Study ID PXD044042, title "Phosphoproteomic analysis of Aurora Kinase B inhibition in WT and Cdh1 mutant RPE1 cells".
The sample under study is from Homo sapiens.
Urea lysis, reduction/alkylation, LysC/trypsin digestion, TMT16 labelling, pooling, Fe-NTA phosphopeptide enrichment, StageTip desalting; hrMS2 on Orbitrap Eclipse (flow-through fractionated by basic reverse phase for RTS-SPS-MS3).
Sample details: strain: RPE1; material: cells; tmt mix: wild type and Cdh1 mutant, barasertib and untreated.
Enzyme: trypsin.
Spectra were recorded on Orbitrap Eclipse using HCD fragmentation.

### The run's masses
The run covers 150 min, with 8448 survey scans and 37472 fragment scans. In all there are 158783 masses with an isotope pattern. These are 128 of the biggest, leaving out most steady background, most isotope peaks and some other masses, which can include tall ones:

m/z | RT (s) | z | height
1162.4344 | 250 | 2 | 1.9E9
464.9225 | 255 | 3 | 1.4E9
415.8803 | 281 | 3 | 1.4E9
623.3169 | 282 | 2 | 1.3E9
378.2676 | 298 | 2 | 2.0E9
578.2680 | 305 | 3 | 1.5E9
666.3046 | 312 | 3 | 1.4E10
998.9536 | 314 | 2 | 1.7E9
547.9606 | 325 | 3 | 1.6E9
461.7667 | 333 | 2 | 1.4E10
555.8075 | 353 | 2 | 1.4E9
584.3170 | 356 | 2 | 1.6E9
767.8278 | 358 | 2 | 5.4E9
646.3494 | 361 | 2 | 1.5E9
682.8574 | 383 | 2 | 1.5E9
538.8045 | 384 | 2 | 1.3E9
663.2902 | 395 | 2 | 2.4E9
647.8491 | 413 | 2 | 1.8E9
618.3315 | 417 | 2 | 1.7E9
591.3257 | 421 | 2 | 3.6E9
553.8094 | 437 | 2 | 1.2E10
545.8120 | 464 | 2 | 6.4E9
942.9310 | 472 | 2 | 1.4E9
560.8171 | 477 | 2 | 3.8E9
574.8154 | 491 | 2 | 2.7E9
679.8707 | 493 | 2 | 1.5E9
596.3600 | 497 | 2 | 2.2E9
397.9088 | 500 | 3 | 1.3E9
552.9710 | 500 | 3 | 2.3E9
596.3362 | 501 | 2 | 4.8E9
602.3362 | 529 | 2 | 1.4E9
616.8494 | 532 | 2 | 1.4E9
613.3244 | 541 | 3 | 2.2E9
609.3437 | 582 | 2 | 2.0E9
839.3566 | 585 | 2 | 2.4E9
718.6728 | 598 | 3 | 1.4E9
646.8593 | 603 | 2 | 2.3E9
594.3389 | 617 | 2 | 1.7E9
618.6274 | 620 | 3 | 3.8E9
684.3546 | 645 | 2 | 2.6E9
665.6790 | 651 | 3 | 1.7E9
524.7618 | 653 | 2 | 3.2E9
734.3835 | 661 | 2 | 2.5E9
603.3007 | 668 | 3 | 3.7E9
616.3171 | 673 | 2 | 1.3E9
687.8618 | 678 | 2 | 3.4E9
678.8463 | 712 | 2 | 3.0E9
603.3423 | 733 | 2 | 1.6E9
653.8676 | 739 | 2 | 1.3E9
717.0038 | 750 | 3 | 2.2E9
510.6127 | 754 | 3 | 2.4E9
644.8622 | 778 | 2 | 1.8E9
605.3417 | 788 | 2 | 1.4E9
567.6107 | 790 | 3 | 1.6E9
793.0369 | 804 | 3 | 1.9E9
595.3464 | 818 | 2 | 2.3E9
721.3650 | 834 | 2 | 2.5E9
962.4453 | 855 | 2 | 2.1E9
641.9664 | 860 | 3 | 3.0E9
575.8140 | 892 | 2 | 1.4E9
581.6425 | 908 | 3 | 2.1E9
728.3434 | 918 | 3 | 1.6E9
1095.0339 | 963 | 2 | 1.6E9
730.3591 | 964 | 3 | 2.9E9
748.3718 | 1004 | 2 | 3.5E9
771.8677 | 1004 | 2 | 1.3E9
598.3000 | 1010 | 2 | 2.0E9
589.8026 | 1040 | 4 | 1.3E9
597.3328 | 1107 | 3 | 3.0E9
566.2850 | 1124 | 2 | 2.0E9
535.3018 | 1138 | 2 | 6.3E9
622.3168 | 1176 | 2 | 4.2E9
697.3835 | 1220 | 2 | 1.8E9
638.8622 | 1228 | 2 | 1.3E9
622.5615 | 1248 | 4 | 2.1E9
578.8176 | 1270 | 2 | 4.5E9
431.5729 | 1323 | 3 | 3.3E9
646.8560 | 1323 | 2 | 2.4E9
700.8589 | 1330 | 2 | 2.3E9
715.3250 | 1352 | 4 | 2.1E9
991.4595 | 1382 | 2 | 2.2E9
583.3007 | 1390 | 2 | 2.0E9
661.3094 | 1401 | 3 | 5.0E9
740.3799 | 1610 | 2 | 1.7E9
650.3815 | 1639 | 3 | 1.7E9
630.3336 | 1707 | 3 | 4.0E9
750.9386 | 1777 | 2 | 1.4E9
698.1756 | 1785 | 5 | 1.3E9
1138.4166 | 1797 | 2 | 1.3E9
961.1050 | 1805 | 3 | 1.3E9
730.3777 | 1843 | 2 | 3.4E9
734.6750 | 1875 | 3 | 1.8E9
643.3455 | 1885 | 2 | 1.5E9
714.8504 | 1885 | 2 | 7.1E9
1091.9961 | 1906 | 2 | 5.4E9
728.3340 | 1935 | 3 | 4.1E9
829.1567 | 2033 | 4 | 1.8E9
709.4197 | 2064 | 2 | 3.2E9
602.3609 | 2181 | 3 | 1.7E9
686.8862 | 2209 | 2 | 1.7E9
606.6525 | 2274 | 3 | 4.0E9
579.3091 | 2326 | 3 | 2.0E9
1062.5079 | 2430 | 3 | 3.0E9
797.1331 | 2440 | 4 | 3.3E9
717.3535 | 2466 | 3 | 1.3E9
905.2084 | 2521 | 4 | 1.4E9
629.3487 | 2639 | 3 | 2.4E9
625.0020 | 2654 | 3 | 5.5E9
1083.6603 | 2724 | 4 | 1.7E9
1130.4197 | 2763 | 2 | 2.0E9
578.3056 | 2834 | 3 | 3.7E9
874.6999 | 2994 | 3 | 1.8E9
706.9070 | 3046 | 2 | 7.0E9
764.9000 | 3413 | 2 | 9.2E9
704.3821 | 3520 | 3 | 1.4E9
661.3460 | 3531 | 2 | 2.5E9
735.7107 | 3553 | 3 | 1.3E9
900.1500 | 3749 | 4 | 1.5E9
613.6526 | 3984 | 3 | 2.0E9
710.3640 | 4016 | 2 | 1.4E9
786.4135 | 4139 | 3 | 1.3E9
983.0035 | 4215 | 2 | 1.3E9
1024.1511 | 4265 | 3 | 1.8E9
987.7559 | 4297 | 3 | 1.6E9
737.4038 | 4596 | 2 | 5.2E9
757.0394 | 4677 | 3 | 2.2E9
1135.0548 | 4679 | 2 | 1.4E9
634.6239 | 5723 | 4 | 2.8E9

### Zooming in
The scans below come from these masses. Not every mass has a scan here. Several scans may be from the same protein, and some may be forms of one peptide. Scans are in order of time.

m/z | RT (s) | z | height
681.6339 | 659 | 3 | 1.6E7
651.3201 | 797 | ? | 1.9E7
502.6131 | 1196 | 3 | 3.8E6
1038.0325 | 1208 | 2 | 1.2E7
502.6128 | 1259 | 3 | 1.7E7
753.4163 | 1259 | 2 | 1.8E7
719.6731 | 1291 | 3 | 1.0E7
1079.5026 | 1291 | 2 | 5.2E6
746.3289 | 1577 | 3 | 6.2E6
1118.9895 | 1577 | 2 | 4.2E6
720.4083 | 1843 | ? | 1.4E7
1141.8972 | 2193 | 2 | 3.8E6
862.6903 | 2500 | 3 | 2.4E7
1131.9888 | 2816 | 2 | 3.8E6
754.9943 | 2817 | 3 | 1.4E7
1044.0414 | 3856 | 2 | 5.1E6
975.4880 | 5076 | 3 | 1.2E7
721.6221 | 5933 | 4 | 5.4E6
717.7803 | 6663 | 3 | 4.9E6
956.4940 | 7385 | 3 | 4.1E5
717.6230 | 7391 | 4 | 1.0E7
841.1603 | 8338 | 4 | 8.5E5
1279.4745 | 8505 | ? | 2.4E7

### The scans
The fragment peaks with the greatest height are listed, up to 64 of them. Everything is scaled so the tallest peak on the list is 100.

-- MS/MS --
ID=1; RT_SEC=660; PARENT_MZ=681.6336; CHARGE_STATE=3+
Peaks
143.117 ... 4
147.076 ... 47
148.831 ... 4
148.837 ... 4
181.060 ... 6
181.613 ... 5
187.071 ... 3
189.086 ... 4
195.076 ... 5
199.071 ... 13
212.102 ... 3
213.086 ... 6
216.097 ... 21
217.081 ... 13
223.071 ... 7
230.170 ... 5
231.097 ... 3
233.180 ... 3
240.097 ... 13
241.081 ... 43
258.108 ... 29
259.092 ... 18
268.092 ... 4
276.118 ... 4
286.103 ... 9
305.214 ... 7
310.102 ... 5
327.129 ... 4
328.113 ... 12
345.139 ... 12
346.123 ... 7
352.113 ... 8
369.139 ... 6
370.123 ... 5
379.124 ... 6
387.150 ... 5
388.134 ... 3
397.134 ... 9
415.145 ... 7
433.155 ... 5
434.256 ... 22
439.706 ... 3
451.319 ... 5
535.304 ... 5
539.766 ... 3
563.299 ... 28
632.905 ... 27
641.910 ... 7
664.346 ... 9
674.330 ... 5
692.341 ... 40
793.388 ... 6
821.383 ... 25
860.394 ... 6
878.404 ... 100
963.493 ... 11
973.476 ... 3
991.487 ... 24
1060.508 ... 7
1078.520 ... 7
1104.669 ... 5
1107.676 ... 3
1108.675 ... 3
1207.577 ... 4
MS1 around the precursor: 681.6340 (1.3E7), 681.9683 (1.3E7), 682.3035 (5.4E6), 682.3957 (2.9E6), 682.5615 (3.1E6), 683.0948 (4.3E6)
Annotated peaks: 147.08 is y_1 | 187.07 is EG internal | 189.09 is ES-CO internal | 199.07 is ES-H2O internal | 216.10 is SQ internal | 217.08 is ES internal | 258.11 is y_2-H2O | 259.09 is y_2-NH3 | 276.12 is y_2 | 305.21 is intact tag | 327.13 is SQE-H2O internal | 328.11 is SEE-H2O internal | 345.14 is SQE internal | 346.12 is SEE internal | 387.15 is y_3-H2O | 388.13 is y_3-NH3 | 433.16 is ESSE internal | 434.26 is b_1 | 535.30 is a_2 | 563.30 is b_2 | 664.35 is a_3 | 674.33 is b_3-H2O | 692.34 is b_3 | 793.39 is a_4 | 821.38 is b_4 | 860.39 is b_5-H2O | 878.40 is b_5 | 963.49 is a_6 | 973.48 is b_6-H2O | 991.49 is b_6 | 1060.51 is b_7-H2O | 1078.52 is b_7
Proposed peptides:
1. [TMTpro]-EEEEGISQESSEEEQ | 0.99
From: High mobility group protein HMG-I/HMG-Y (HMGA1, P17096)

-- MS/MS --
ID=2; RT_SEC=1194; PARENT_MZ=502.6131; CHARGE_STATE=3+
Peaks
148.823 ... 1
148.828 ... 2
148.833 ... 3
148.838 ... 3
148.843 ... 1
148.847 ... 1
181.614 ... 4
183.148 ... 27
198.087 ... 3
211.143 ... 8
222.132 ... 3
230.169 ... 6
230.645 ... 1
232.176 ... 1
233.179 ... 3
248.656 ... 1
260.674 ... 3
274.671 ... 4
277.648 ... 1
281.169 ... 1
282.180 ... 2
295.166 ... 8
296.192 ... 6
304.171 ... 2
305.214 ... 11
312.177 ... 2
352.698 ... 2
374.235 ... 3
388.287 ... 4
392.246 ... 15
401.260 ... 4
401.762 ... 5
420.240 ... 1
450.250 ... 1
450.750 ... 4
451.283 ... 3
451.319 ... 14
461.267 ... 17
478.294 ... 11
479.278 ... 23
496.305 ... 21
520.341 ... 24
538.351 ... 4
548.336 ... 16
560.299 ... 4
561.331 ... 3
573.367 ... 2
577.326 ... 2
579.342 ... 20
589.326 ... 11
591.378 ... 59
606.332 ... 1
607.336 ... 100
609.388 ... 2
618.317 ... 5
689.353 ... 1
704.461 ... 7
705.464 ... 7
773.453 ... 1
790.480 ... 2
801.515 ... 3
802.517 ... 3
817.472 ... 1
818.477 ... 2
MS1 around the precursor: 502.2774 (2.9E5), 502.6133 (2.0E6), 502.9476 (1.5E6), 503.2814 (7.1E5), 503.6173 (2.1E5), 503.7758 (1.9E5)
Annotated peaks: 183.15 is PL-CO internal | 211.14 is PL internal | 260.67 is y_2-H3PO4^2+ | 282.18 is PLA internal | 296.19 is y_3-H3PO4^2+ | 305.21 is intact tag | 392.25 is b_1 | 401.26 is y_5-H3PO4^2+ | 450.25 is y_5^2+ | 451.28 is a_2 | 451.32 is y_1 | 461.27 is b_2-H2O | 479.28 is b_2 | 520.34 is y_2-H3PO4 | 579.34 is a_3 | 589.33 is b_3-H2O | 591.38 is y_3-H3PO4 | 607.34 is b_3 | 618.32 is y_2 | 689.35 is y_3 | 704.46 is y_4-H3PO4 | 801.52 is y_5-H3PO4 | 817.47 is b_5
Proposed peptides:
1. [TMTpro]-SSQPLAS[Phospho]K[TMTpro] | 0.99
From: High mobility group protein HMG-I/HMG-Y (HMGA1, P17096)

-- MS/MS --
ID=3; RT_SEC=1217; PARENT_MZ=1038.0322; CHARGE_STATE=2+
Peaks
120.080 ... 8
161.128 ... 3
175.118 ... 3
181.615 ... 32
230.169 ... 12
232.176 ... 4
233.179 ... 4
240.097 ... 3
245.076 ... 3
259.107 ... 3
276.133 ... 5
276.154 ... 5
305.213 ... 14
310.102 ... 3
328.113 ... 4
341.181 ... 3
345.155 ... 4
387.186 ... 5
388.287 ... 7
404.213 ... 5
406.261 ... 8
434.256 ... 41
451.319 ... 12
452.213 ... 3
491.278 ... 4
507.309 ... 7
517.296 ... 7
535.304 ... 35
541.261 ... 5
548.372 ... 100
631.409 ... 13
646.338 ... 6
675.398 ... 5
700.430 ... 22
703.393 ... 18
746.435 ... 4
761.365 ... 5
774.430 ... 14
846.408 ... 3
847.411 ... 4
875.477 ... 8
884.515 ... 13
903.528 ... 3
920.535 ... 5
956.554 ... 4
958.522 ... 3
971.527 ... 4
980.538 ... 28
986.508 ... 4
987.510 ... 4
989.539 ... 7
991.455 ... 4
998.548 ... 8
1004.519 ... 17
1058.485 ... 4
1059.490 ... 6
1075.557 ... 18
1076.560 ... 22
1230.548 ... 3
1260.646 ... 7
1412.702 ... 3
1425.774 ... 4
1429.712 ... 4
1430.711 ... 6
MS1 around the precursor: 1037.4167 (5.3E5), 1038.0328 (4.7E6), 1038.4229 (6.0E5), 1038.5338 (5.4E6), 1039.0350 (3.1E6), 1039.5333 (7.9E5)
Annotated peaks: 305.21 is intact tag | 341.18 is TPAA internal | 406.26 is a_1 | 434.26 is b_1 | 451.32 is y_1 | 507.31 is a_2 | 517.30 is b_2-H2O | 535.30 is b_2 | 541.26 is PAATEA internal | 548.37 is y_2 | 631.41 is y_3-H3PO4 | 675.40 is a_4 | 703.39 is b_4 | 746.44 is a_5 | 774.43 is b_5 | 875.48 is b_6 | 986.51 is b_7-H2O | 987.51 is b_7-H2O iso1 | 1004.52 is b_7 | 1075.56 is b_8 | 1076.56 is b_8 iso1 | 1429.71 is b_12-H3PO4
Proposed peptides:
1. [TMTpro]-ETPAATEAPSST[Phospho]PK[TMTpro] | 0.90
2. [TMTpro]-ETPAATEAPS[Phospho]STPK[TMTpro] | 0.05
From: Brain acid soluble protein 1 (BASP1, P80723)

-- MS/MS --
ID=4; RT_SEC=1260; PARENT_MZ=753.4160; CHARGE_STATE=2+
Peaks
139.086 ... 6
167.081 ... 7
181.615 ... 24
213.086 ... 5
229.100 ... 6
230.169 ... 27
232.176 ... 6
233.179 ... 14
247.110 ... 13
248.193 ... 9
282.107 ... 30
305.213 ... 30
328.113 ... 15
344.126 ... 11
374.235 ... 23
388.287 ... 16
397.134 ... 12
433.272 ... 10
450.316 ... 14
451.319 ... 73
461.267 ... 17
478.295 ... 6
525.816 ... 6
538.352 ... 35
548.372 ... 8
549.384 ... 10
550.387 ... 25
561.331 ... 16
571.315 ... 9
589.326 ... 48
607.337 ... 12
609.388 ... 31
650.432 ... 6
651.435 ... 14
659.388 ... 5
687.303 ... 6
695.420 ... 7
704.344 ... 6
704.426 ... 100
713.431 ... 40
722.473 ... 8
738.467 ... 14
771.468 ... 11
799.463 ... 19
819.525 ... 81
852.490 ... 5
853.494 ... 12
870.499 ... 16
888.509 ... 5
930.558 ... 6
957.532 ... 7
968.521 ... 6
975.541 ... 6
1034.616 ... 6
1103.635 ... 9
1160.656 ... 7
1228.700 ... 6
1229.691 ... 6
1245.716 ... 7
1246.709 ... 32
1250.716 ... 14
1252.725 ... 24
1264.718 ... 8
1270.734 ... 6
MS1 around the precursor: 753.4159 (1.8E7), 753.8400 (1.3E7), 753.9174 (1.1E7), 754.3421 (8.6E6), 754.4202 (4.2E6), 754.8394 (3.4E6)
Annotated peaks: 305.21 is intact tag | 451.32 is y_1 | 461.27 is b_2-H3PO4 | 538.35 is y_2 | 589.33 is b_3-H3PO4 | 609.39 is y_3 | 687.30 is b_3 | 704.43 is parent-H3PO4^2+ | 722.47 is y_4 | 799.46 is b_5-H3PO4 | 819.53 is y_5 | 870.50 is b_6-H3PO4 | 930.56 is y_6-NH3 | 957.53 is b_7-H3PO4 | 1034.62 is y_7
Proposed peptides:
1. [TMTpro]-S[Phospho]SQPLASK[TMTpro] | 0.98
From: High mobility group protein HMG-I/HMG-Y (HMGA1, P17096)

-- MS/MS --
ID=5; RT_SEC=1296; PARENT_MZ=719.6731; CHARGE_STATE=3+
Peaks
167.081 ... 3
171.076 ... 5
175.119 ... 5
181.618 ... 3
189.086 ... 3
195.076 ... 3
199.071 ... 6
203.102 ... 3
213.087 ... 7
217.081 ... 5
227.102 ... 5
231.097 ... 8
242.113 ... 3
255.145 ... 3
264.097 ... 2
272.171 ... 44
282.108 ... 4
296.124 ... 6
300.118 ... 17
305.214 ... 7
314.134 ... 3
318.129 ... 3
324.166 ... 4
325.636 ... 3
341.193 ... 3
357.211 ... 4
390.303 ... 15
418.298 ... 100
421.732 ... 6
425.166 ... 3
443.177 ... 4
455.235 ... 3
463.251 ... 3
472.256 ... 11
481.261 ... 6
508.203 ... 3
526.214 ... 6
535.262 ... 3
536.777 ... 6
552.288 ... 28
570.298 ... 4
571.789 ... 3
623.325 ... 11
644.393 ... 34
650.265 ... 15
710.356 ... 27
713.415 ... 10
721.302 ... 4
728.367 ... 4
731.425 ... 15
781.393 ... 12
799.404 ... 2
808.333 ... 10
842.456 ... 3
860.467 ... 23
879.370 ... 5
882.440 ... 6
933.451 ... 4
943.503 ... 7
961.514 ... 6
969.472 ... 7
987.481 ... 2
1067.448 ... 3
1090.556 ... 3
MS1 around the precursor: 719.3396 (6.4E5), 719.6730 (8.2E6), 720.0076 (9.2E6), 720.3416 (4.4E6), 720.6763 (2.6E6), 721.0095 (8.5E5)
Annotated peaks: 171.08 is ST-H2O internal | 175.12 is y_1 | 189.09 is ST internal | 199.07 is ES-H2O internal | 203.10 is ET-CO internal | 213.09 is ET-H2O internal | 217.08 is ES internal | 227.10 is PE internal | 231.10 is ET internal | 255.15 is y_2-NH3 | 272.17 is y_2 | 296.12 is PES-H2O internal | 300.12 is SET-H2O internal | 305.21 is intact tag | 314.13 is PES internal | 318.13 is SET internal | 325.64 is y_5^2+ | 341.19 is y_3-H3PO4 | 390.30 is a_1 | 418.30 is b_1 | 443.18 is PESE internal | 455.24 is y_4-H3PO4 | 552.29 is y_5-H3PO4 | 623.33 is y_6-H3PO4 | 644.39 is b_3 | 650.27 is y_5 | 710.36 is y_7-H3PO4 | 713.42 is b_4-H2O | 721.30 is y_6 | 731.43 is b_4 | 781.39 is y_8-H3PO4 | 808.33 is y_7 | 842.46 is b_5-H2O | 860.47 is b_5 | 879.37 is y_8 | 882.44 is y_9-H3PO4 | 943.50 is b_6-H2O | 961.51 is b_6 | 969.47 is y_10-H3PO4 | 1067.45 is y_10 | 1090.56 is b_7
Proposed peptides:
1. [TMTpro]-IPESETESTASAPNS[Phospho]PR | 0.99
From: Son of sevenless homolog 1 (SOS1, Q07889)

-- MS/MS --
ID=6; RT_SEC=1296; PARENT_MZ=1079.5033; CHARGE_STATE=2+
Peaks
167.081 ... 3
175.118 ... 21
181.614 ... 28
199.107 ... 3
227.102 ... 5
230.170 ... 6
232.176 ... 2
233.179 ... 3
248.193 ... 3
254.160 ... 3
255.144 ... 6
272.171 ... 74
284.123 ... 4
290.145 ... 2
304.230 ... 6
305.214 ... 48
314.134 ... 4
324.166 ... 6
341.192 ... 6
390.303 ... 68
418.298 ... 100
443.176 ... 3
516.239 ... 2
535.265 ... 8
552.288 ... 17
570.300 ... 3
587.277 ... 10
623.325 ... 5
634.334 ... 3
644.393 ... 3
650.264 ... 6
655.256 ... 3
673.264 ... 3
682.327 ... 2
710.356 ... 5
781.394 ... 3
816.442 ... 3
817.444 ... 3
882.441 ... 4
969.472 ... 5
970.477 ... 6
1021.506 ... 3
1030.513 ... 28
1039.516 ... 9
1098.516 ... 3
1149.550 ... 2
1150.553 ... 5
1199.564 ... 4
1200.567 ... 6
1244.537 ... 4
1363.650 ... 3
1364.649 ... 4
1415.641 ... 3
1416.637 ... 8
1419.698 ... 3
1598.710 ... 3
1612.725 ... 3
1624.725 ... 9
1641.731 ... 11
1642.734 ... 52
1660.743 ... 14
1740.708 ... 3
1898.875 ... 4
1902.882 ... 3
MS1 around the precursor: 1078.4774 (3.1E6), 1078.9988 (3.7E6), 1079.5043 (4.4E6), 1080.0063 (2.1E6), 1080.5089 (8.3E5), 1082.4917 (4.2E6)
Annotated peaks: 175.12 is y_1 | 199.11 is PE-CO internal | 227.10 is PE internal | 254.16 is y_2-H2O | 255.14 is y_2-NH3 | 272.17 is y_2 | 305.21 is intact tag | 314.13 is PES internal | 341.19 is y_3-H3PO4 | 390.30 is a_1 | 418.30 is b_1 | 443.18 is PESE internal | 552.29 is y_5-H3PO4 | 623.33 is y_6-H3PO4 | 644.39 is b_3 | 650.26 is y_5 | 673.26 is PESETE internal | 710.36 is y_7-H3PO4 | 781.39 is y_8-H3PO4 | 882.44 is y_9-H3PO4 | 969.47 is y_10-H3PO4 | 970.48 is y_10-H3PO4 iso1 | 1098.52 is y_11-H3PO4 | 1199.56 is y_12-H3PO4 | 1200.57 is y_12-H3PO4 iso1 | 1415.64 is y_14-H3PO4 | 1416.64 is y_14-H3PO4 iso1 | 1641.73 is y_16-H3PO4 | 1642.73 is y_16-H3PO4 iso1
Proposed peptides:
1. [TMTpro]-IPESETESTASAPNS[Phospho]PR isolated at M+1 | 0.99
From: Son of sevenless homolog 1 (SOS1, Q07889)

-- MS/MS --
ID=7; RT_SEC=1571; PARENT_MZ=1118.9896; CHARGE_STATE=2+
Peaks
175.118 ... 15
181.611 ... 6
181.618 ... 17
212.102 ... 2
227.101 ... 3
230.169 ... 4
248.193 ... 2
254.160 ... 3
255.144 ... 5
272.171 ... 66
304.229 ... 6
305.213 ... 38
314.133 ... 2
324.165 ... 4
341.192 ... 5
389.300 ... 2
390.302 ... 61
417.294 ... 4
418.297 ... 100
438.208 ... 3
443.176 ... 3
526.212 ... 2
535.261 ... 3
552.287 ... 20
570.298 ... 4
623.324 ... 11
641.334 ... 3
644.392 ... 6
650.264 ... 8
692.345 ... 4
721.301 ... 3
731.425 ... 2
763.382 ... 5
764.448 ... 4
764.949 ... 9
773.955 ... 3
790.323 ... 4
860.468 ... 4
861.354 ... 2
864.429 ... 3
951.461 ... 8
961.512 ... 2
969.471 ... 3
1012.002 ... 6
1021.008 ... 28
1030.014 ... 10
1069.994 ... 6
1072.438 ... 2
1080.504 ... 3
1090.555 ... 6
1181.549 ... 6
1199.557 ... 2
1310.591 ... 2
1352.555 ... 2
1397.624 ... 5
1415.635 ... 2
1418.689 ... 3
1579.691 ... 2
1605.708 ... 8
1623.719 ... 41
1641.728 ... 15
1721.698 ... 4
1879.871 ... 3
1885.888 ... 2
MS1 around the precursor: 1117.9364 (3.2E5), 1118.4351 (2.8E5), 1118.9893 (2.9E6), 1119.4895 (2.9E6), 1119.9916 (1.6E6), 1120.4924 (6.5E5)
Compared with scan 5, the neutral mass is about 79.97 Da heavier. Shared peaks include scan 5's b_4, b_5, b_6, b_7, y_1, y_2, y_5 and y_6.
Annotated peaks: 175.12 is y_1 | 212.10 is PN internal | 227.10 is PE internal | 254.16 is y_2-H2O | 255.14 is y_2-NH3 | 272.17 is y_2 | 305.21 is intact tag | 314.13 is PES internal | 341.19 is y_3-H3PO4 | 390.30 is a_1 | 418.30 is b_1 | 443.18 is PESE internal | 552.29 is y_5-H3PO4 | 623.32 is y_6-H3PO4 | 644.39 is b_3 | 650.26 is y_5 | 721.30 is y_6 | 731.43 is b_4 | 790.32 is y_7-H3PO4 | 860.47 is b_5 | 861.35 is y_8-H3PO4 | 961.51 is b_6 | 1069.99 is parent-H3PO4^2+ | 1090.56 is b_7 | 1418.69 is b_11-H3PO4 | 1721.70 is y_16-H3PO4
Proposed peptides:
1. [TMTpro]-IPESETESTAS[Phospho]APNS[Phospho]PR | 0.85
2. [TMTpro]-IPESETES[Phospho]TASAPNS[Phospho]PR | 0.10
From: Son of sevenless homolog 1 (SOS1, Q07889)

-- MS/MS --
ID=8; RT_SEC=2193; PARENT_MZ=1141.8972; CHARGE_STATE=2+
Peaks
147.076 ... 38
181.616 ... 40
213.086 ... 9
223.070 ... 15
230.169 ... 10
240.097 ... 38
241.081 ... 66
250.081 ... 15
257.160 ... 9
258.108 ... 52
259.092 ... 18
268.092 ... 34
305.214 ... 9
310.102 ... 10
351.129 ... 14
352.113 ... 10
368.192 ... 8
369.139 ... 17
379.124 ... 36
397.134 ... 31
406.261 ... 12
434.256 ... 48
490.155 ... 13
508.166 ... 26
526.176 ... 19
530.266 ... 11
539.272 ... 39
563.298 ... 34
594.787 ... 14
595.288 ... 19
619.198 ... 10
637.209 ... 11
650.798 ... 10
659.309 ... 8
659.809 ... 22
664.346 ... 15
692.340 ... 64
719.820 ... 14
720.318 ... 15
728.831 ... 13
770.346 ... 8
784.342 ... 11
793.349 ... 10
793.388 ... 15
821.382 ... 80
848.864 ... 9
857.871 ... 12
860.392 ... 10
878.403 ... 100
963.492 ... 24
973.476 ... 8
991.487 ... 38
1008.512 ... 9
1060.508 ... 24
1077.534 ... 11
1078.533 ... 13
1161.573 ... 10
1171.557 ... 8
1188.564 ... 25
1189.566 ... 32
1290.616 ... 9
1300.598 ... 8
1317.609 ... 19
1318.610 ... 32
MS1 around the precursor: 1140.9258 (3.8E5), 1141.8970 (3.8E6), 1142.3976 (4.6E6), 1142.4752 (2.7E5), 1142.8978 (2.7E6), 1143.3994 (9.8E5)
Relative to scan 1, the neutral mass is about 239.90 Da heavier. Shared peaks include scan 1's b_1, b_2, b_3, b_4, b_5, b_6 and y_1.
Annotated peaks: 147.08 is y_1 | 258.11 is y_2-H2O | 259.09 is y_2-NH3 | 305.21 is intact tag | 406.26 is a_1 | 434.26 is b_1 | 563.30 is b_2 | 664.35 is a_3 | 692.34 is b_3 | 793.39 is a_4 | 821.38 is b_4 | 860.39 is b_5-H2O | 878.40 is b_5 | 963.49 is a_6 | 973.48 is b_6-H2O | 991.49 is b_6 | 1060.51 is b_7-H3PO4 | 1188.56 is b_8-H3PO4 | 1189.57 is b_8-H3PO4 iso1 | 1317.61 is b_9-H3PO4
Proposed peptides:
1. [TMTpro]-EEEEGIS[Phospho]QES[Phospho]S[Phospho]EEEQ | 0.95
From: High mobility group protein HMG-I/HMG-Y (HMGA1, P17096)

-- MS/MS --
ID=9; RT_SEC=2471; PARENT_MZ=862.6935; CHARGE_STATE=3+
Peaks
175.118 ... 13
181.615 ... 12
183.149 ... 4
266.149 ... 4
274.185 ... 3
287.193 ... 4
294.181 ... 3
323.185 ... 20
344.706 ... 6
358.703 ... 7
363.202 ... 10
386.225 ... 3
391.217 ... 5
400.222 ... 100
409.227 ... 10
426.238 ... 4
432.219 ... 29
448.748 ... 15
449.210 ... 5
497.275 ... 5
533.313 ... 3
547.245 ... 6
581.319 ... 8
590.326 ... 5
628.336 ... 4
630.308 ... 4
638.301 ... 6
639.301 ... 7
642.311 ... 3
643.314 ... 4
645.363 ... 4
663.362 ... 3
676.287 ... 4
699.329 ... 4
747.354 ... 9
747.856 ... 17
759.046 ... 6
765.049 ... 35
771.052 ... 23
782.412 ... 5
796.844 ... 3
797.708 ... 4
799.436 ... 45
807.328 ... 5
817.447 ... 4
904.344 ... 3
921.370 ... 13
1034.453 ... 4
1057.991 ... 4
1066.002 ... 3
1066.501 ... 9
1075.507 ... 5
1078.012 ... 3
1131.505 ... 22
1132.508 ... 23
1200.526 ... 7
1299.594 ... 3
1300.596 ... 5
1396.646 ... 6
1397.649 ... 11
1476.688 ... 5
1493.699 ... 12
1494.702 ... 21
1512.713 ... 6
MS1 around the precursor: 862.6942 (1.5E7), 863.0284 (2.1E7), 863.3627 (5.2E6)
Annotated peaks: 175.12 is y_1 | 294.18 is PPV internal | 323.19 is b_3-H3PO4^2+ | 358.70 is b_4-H3PO4^2+ | 432.22 is y_3 | 449.21 is b_5-H3PO4^2+ | 547.25 is y_4 | 645.36 is b_3-H3PO4 | 676.29 is y_5 | 747.35 is y_13-H3PO4^2+ | 807.33 is y_6 | 904.34 is y_7-NH3 | 921.37 is y_7 | 1034.45 is y_8 | 1131.51 is y_9 | 1132.51 is y_9 iso1 | 1200.53 is y_10-H3PO4 | 1299.59 is y_11-H3PO4 | 1300.60 is y_11-H3PO4 iso1 | 1396.65 is y_12-H3PO4 | 1493.70 is y_13-H3PO4 | 1494.70 is y_13-H3PO4 iso1
Proposed peptides:
1. [TMTpro]-S[Phospho]RDAT[Phospho]PPVS[Phospho]PINMEDQER | 0.98
From: Transcription factor JunB (JUNB, P17275)

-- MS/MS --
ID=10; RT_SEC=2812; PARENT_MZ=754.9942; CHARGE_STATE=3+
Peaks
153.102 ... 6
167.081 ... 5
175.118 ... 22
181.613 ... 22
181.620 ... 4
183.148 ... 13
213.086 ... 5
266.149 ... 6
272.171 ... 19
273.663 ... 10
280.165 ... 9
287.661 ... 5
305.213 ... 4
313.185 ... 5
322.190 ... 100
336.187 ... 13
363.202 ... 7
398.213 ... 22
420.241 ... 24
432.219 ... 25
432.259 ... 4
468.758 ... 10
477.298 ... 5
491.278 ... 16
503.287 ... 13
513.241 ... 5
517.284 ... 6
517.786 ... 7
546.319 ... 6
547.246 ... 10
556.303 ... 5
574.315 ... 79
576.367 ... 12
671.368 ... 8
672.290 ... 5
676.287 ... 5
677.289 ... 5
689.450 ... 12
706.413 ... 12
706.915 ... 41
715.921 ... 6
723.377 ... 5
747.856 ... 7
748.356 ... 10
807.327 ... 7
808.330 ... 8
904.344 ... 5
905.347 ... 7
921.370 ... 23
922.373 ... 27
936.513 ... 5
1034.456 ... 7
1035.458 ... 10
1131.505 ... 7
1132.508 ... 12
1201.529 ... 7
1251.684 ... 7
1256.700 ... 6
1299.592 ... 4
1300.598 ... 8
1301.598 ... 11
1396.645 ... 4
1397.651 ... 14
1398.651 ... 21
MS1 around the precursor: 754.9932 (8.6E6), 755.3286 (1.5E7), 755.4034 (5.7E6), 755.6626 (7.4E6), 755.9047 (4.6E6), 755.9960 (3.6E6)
Compared with scan 9, this peptide measures about 323.10 Da lighter. Recurring here: scan 9's y_1, y_3, y_4, y_5, y_6, y_7, y_8 and y_9.
Annotated peaks: 175.12 is y_1 | 305.21 is intact tag | 420.24 is b_1 | 432.22 is y_3 | 491.28 is b_2 | 547.25 is y_4 | 574.32 is b_3-H3PO4 | 671.37 is b_4-H3PO4 | 672.29 is b_3 | 676.29 is y_5 | 807.33 is y_6 | 904.34 is y_7-NH3 | 921.37 is y_7 | 922.37 is y_15^2+ | 1034.46 is y_8 | 1131.51 is y_9 | 1299.59 is y_11-H3PO4 | 1396.65 is y_12-H3PO4
Proposed peptides:
1. [TMTpro]-DAT[Phospho]PPVS[Phospho]PINMEDQER | 0.99
From: Transcription factor JunB (JUNB, P17275)

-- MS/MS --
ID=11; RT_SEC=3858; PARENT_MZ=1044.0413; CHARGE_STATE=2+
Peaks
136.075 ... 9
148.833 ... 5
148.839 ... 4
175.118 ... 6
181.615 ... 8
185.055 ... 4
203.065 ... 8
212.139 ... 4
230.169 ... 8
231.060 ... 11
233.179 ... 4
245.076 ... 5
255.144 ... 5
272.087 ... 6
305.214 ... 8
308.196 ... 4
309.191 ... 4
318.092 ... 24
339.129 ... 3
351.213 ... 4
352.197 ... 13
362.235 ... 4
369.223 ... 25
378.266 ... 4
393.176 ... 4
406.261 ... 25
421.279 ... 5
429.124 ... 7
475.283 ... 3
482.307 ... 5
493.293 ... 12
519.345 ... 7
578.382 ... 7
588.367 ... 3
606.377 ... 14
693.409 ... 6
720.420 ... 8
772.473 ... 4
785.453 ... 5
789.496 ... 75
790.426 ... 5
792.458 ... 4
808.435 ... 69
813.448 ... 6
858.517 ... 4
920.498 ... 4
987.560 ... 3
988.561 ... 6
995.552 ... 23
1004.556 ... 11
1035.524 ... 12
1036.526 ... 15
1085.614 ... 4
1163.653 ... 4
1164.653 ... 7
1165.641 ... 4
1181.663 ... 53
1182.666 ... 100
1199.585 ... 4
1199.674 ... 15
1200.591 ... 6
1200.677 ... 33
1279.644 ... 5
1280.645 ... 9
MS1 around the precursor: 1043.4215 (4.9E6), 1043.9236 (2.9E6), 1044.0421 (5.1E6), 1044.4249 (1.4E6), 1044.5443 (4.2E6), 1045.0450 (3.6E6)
Annotated peaks: 175.12 is y_1 | 185.06 is SD-H2O internal | 203.07 is SD internal | 255.14 is y_2-NH3 | 305.21 is intact tag | 308.20 is PPL internal | 351.21 is y_3-H2O | 352.20 is y_3-NH3 | 369.22 is y_3 | 378.27 is a_1 | 406.26 is b_1 | 421.28 is PPLL internal | 475.28 is b_2-H2O | 482.31 is y_4 | 493.29 is b_2 | 578.38 is a_3 | 588.37 is b_3-H2O | 606.38 is b_3 | 693.41 is b_4 | 772.47 is y_7-NH3 | 789.50 is y_7 | 790.43 is b_5-H2O | 808.44 is b_5 | 858.52 is y_8-H3PO4 | 987.56 is y_9-H3PO4 | 1035.52 is parent-NH3^2+ | 1181.66 is y_11-H3PO4 | 1279.64 is y_11
Proposed peptides:
1. [TMTpro]-TSISDPPES[Phospho]PPLLPPR | 0.99
From: Son of sevenless homolog 1 (SOS1, Q07889)

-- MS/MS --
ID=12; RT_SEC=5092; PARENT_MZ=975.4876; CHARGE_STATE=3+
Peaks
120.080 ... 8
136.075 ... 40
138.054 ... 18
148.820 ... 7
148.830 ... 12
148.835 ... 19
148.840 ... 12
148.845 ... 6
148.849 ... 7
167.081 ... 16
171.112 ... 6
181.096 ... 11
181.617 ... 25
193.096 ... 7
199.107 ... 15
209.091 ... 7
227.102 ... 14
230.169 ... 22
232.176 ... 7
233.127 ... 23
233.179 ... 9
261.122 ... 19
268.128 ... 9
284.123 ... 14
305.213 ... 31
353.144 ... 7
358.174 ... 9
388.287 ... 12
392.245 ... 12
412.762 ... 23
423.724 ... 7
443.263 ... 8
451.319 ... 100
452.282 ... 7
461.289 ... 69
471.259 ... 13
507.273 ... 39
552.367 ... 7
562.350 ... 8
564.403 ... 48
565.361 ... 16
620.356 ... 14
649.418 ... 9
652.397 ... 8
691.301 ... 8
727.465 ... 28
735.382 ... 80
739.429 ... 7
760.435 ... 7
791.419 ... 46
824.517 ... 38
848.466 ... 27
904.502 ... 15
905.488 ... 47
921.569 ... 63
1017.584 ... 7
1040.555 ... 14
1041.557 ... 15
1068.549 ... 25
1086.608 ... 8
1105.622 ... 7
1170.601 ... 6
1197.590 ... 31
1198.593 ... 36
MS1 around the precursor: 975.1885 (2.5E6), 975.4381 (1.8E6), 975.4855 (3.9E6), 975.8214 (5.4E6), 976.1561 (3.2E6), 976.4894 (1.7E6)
Annotated peaks: 136.08 is immonium Y | 171.11 is LG internal | 181.10 is PT-H2O internal | 199.11 is PT internal | 209.09 is EP-H2O internal | 227.10 is EP internal | 233.13 is PY-CO internal | 261.12 is PY internal | 284.12 is PEG internal | 305.21 is intact tag | 358.17 is PPY internal | 392.25 is b_1 | 412.76 is y_4^2+ | 451.32 is y_1 | 461.29 is y_5^2+ | 471.26 is PPYL internal | 507.27 is b_2 | 564.40 is y_2 | 620.36 is b_3 | 727.47 is y_3 | 735.38 is b_4 | 824.52 is y_4 | 848.47 is b_5 | 905.49 is b_6 | 921.57 is y_5 | 1040.56 is a_7 | 1041.56 is a_7 iso1 | 1068.55 is b_7 | 1197.59 is b_8 | 1198.59 is b_8 iso1
Proposed peptides:
1. [TMTpro]-SDLDLGYEPEGSAS[Phospho]PTPPYLK[TMTpro] | 0.60
2. [TMTpro]-SDLDLGYEPEGSASPT[Phospho]PPYLK[TMTpro] | 0.25
3. [TMTpro]-SDLDLGYEPEGS[Phospho]ASPTPPYLK[TMTpro] | 0.10
From: Axin-1 (AXIN1, O15169)

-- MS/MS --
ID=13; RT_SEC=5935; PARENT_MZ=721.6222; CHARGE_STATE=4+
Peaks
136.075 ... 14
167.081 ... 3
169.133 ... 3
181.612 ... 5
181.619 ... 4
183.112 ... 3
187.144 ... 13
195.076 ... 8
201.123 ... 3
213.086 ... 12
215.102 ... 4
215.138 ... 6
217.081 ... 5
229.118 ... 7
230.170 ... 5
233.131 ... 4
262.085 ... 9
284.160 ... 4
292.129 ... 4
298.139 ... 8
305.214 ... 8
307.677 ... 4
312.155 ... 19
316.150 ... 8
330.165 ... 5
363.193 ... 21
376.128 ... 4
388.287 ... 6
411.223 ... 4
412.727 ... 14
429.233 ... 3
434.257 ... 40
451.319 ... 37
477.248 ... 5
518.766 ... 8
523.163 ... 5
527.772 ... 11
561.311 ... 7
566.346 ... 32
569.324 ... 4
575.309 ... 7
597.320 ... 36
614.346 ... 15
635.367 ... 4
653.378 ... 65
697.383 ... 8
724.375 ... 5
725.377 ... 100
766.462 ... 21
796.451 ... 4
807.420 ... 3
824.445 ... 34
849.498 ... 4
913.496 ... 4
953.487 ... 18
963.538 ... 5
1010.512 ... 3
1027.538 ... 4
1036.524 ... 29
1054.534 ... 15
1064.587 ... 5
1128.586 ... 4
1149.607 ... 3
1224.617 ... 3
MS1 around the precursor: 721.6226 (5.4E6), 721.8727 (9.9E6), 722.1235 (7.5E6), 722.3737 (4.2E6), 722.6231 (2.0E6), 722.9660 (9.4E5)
Annotated peaks: 136.08 is immonium Y | 183.11 is LS-H2O internal | 187.14 is TI-CO internal | 201.12 is LS internal | 215.10 is VD internal | 215.14 is TI internal | 217.08 is DT internal | 229.12 is VE internal | 262.09 is C[Carbamidomethyl]T internal | 292.13 is YQ internal | 298.14 is VDT-H2O internal | 305.21 is intact tag | 312.16 is VET-H2O internal | 316.15 is VDT internal | 330.17 is VET internal | 376.13 is C[Carbamidomethyl]TN internal | 429.23 is TIVD internal | 434.26 is b_1 | 451.32 is y_1 | 523.16 is C[Carbamidomethyl]TNM[Oxidation] internal | 566.35 is y_2 | 569.32 is a_2 | 597.32 is b_2 | 635.37 is y_3-H2O | 653.38 is y_3 | 697.38 is a_3 | 725.38 is b_3 | 766.46 is y_4 | 796.45 is a_4 | 807.42 is b_4-NH3 | 824.45 is b_4 | 849.50 is y_5-CH4SO | 913.50 is y_5 | 953.49 is b_5 | 963.54 is y_6-CH4SO | 1010.51 is y_6-NH3 | 1027.54 is y_6 | 1036.52 is b_6-H2O | 1054.53 is b_6 | 1064.59 is y_7-CH4SO | 1128.59 is y_7 | 1149.61 is b_7-H2O | 1224.62 is y_8-CH4SO
Proposed peptides:
1. [TMTpro]-EYQVETIVDTLC[Carbamidomethyl]TNM[Oxidation]LSDK[TMTpro] | 0.99
From: Cullin-associated NEDD8-dissociated protein 1 (CAND1, Q86VP6)

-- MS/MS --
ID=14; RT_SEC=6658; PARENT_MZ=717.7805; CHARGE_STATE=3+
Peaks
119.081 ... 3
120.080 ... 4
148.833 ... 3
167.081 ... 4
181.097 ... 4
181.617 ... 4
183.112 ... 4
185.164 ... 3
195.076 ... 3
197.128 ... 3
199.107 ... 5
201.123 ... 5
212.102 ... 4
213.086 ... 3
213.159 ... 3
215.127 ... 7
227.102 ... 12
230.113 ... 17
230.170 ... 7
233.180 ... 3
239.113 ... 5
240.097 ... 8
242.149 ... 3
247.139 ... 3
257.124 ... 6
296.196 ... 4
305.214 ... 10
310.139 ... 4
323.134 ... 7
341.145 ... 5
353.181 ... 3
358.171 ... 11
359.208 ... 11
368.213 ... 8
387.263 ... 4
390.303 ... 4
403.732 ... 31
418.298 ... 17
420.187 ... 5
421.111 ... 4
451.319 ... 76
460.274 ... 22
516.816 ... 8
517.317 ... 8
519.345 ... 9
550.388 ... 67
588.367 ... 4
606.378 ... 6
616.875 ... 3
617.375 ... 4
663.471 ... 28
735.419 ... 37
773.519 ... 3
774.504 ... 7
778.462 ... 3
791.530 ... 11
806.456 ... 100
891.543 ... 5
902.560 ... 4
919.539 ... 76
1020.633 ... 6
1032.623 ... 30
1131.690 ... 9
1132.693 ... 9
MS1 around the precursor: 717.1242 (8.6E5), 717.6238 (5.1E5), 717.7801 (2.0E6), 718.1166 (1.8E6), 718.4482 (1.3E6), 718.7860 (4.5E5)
Annotated peaks: 183.11 is VT-H2O internal | 185.16 is LV-CO internal | 201.12 is VT internal | 212.10 is TQ-H2O internal | 213.16 is LV internal | 230.11 is TQ internal | 242.15 is QL internal | 257.12 is QQ internal | 305.21 is intact tag | 358.17 is TQQ internal | 390.30 is a_1 | 418.30 is b_1 | 451.32 is y_1 | 519.35 is b_2 | 550.39 is y_2 | 588.37 is b_3-H2O | 606.38 is b_3 | 663.47 is y_3 | 735.42 is b_4 | 773.52 is y_4-H2O | 774.50 is y_4-NH3 | 778.46 is a_5 | 791.53 is y_4 | 806.46 is b_5 | 891.54 is a_6 | 902.56 is y_5-NH3 | 919.54 is b_6 | 1020.63 is y_6 | 1032.62 is b_7 | 1131.69 is b_8 | 1132.69 is b_8 iso1
Proposed peptides:
1. [TMTpro]-ITSEALLVTQQLVK[TMTpro] | 0.99
From: Cullin-associated NEDD8-dissociated protein 1 (CAND1, Q86VP6)

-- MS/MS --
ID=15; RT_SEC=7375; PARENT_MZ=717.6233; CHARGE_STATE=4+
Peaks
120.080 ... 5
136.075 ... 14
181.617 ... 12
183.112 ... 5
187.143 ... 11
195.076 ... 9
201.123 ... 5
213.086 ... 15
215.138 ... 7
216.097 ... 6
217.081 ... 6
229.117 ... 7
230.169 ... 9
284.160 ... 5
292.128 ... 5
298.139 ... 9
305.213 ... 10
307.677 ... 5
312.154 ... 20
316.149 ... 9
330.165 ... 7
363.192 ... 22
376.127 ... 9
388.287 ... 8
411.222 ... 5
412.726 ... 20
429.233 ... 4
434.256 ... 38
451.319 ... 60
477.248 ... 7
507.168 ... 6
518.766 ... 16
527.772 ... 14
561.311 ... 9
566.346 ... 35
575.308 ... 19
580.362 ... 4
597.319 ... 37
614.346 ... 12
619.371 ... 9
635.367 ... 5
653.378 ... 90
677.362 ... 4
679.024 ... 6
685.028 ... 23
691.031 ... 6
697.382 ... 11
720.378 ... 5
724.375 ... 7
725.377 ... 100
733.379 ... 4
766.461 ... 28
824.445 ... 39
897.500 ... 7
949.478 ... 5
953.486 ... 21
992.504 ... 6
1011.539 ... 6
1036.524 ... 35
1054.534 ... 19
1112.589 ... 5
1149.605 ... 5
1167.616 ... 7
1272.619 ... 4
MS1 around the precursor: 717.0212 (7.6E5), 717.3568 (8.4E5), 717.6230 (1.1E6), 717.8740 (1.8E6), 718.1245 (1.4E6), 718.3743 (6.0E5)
Against scan 13, this peptide measures about 16.00 Da lighter. The peaks in common include scan 13's b_3, b_4, b_5, b_6, y_1, y_2, y_3 and y_4. Shifted by that mass: that scan's y_5 to 897.50, y_6 to 1011.54, y_7 to 1112.59.
Annotated peaks: 136.08 is immonium Y | 183.11 is LS-H2O internal | 187.14 is TI-CO internal | 201.12 is LS internal | 215.14 is TI internal | 216.10 is TN internal | 217.08 is DT internal | 229.12 is VE internal | 292.13 is YQ internal | 298.14 is VDT-H2O internal | 305.21 is intact tag | 312.15 is VET-H2O internal | 316.15 is VDT internal | 330.17 is VET internal | 376.13 is C[Carbamidomethyl]TN internal | 429.23 is TIVD internal | 434.26 is b_1 | 451.32 is y_1 | 507.17 is C[Carbamidomethyl]TNM internal | 566.35 is y_2 | 597.32 is b_2 | 635.37 is y_3-H2O | 653.38 is y_3 | 697.38 is a_3 | 725.38 is b_3 | 766.46 is y_4 | 824.45 is b_4 | 897.50 is y_5 | 949.48 is y_14-NH3^2+ | 953.49 is b_5 | 1011.54 is y_6 | 1036.52 is b_6-H2O | 1054.53 is b_6 | 1112.59 is y_7 | 1149.61 is b_7-H2O | 1167.62 is b_7 | 1272.62 is y_8
Proposed peptides:
1. [TMTpro]-EYQVETIVDTLC[Carbamidomethyl]TNMLSDK[TMTpro] | 0.99
From: Cullin-associated NEDD8-dissociated protein 1 (CAND1, Q86VP6)

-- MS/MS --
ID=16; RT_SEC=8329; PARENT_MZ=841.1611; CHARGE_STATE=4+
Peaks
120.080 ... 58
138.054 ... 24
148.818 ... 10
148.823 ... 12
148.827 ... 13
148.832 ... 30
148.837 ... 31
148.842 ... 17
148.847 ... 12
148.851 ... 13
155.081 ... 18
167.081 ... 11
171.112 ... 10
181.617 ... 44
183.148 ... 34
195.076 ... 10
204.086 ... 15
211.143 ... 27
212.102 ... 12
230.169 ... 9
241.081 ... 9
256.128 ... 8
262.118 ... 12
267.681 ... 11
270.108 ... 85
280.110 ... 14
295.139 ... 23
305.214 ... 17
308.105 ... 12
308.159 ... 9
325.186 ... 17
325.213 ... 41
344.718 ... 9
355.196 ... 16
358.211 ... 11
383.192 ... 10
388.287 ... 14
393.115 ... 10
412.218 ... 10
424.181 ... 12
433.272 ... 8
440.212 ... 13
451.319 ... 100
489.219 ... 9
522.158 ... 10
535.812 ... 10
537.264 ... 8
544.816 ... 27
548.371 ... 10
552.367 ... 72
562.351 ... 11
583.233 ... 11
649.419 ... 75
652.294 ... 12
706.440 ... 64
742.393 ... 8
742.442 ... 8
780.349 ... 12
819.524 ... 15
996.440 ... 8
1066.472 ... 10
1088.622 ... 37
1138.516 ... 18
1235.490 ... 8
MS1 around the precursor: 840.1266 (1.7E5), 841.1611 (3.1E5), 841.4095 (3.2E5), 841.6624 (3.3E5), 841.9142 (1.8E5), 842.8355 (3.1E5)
Annotated peaks: no ion series assigned
Proposed peptides: no peptide assigned

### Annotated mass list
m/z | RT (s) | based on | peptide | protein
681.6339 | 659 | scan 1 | [TMTpro]-EEEEGISQESSEEEQ | HMGA1
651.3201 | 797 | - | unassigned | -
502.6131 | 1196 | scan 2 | [TMTpro]-SSQPLAS[Phospho]K[TMTpro] | HMGA1
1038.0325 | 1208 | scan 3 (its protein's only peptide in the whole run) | [TMTpro]-ETPAATEAPSST[Phospho]PK[TMTpro] (site uncertain) | BASP1 (rests on one peptide)
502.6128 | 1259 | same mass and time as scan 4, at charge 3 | [TMTpro]-S[Phospho]SQPLASK[TMTpro] | HMGA1
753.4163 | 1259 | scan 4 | [TMTpro]-S[Phospho]SQPLASK[TMTpro] | HMGA1
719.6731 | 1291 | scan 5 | [TMTpro]-IPESETESTASAPNS[Phospho]PR | SOS1
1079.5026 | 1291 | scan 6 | [TMTpro]-IPESETESTASAPNS[Phospho]PR isolated at M+1 | SOS1
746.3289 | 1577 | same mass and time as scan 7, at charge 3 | [TMTpro]-IPESETESTAS[Phospho]APNS[Phospho]PR (site uncertain) | SOS1
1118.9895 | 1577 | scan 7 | [TMTpro]-IPESETESTAS[Phospho]APNS[Phospho]PR (site uncertain) | SOS1
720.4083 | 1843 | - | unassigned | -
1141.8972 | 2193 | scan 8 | [TMTpro]-EEEEGIS[Phospho]QES[Phospho]S[Phospho]EEEQ | HMGA1
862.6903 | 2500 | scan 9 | [TMTpro]-S[Phospho]RDAT[Phospho]PPVS[Phospho]PINMEDQER | JUNB
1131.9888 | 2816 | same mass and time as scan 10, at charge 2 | [TMTpro]-DAT[Phospho]PPVS[Phospho]PINMEDQER | JUNB
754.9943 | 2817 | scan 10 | [TMTpro]-DAT[Phospho]PPVS[Phospho]PINMEDQER | JUNB
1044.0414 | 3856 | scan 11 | [TMTpro]-TSISDPPES[Phospho]PPLLPPR | SOS1
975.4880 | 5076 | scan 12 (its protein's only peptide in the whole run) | [TMTpro]-SDLDLGYEPEGSAS[Phospho]PTPPYLK[TMTpro] (site uncertain) | AXIN1 (rests on one peptide)
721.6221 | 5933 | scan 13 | [TMTpro]-EYQVETIVDTLC[Carbamidomethyl]TNM[Oxidation]LSDK[TMTpro] | CAND1
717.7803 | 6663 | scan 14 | [TMTpro]-ITSEALLVTQQLVK[TMTpro] | CAND1
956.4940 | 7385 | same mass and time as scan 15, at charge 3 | [TMTpro]-EYQVETIVDTLC[Carbamidomethyl]TNMLSDK[TMTpro] | CAND1
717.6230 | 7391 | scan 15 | [TMTpro]-EYQVETIVDTLC[Carbamidomethyl]TNMLSDK[TMTpro] | CAND1
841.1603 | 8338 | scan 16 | unassigned | -
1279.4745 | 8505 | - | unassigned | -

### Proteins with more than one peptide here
- Scans 1, 2, 4 and 8: 2 peptides of High mobility group protein HMG-I/HMG-Y (HMGA1, P17096). These scans cover residues 8-15 and 93-107 of its 107 residues.
- Scans 5, 6, 7 and 11: 2 peptides of Son of sevenless homolog 1 (SOS1, Q07889). These scans cover residues 1068-1084 and 1202-1217 of its 1333 residues.
- Scans 9 and 10: 2 peptides of Transcription factor JunB (JUNB, P17275). These scans cover residues 251-268 of its 347 residues.
- Scans 13, 14 and 15: 2 peptides of Cullin-associated NEDD8-dissociated protein 1 (CAND1, Q86VP6). These scans cover residues 81-99 and 535-548 of its 1230 residues.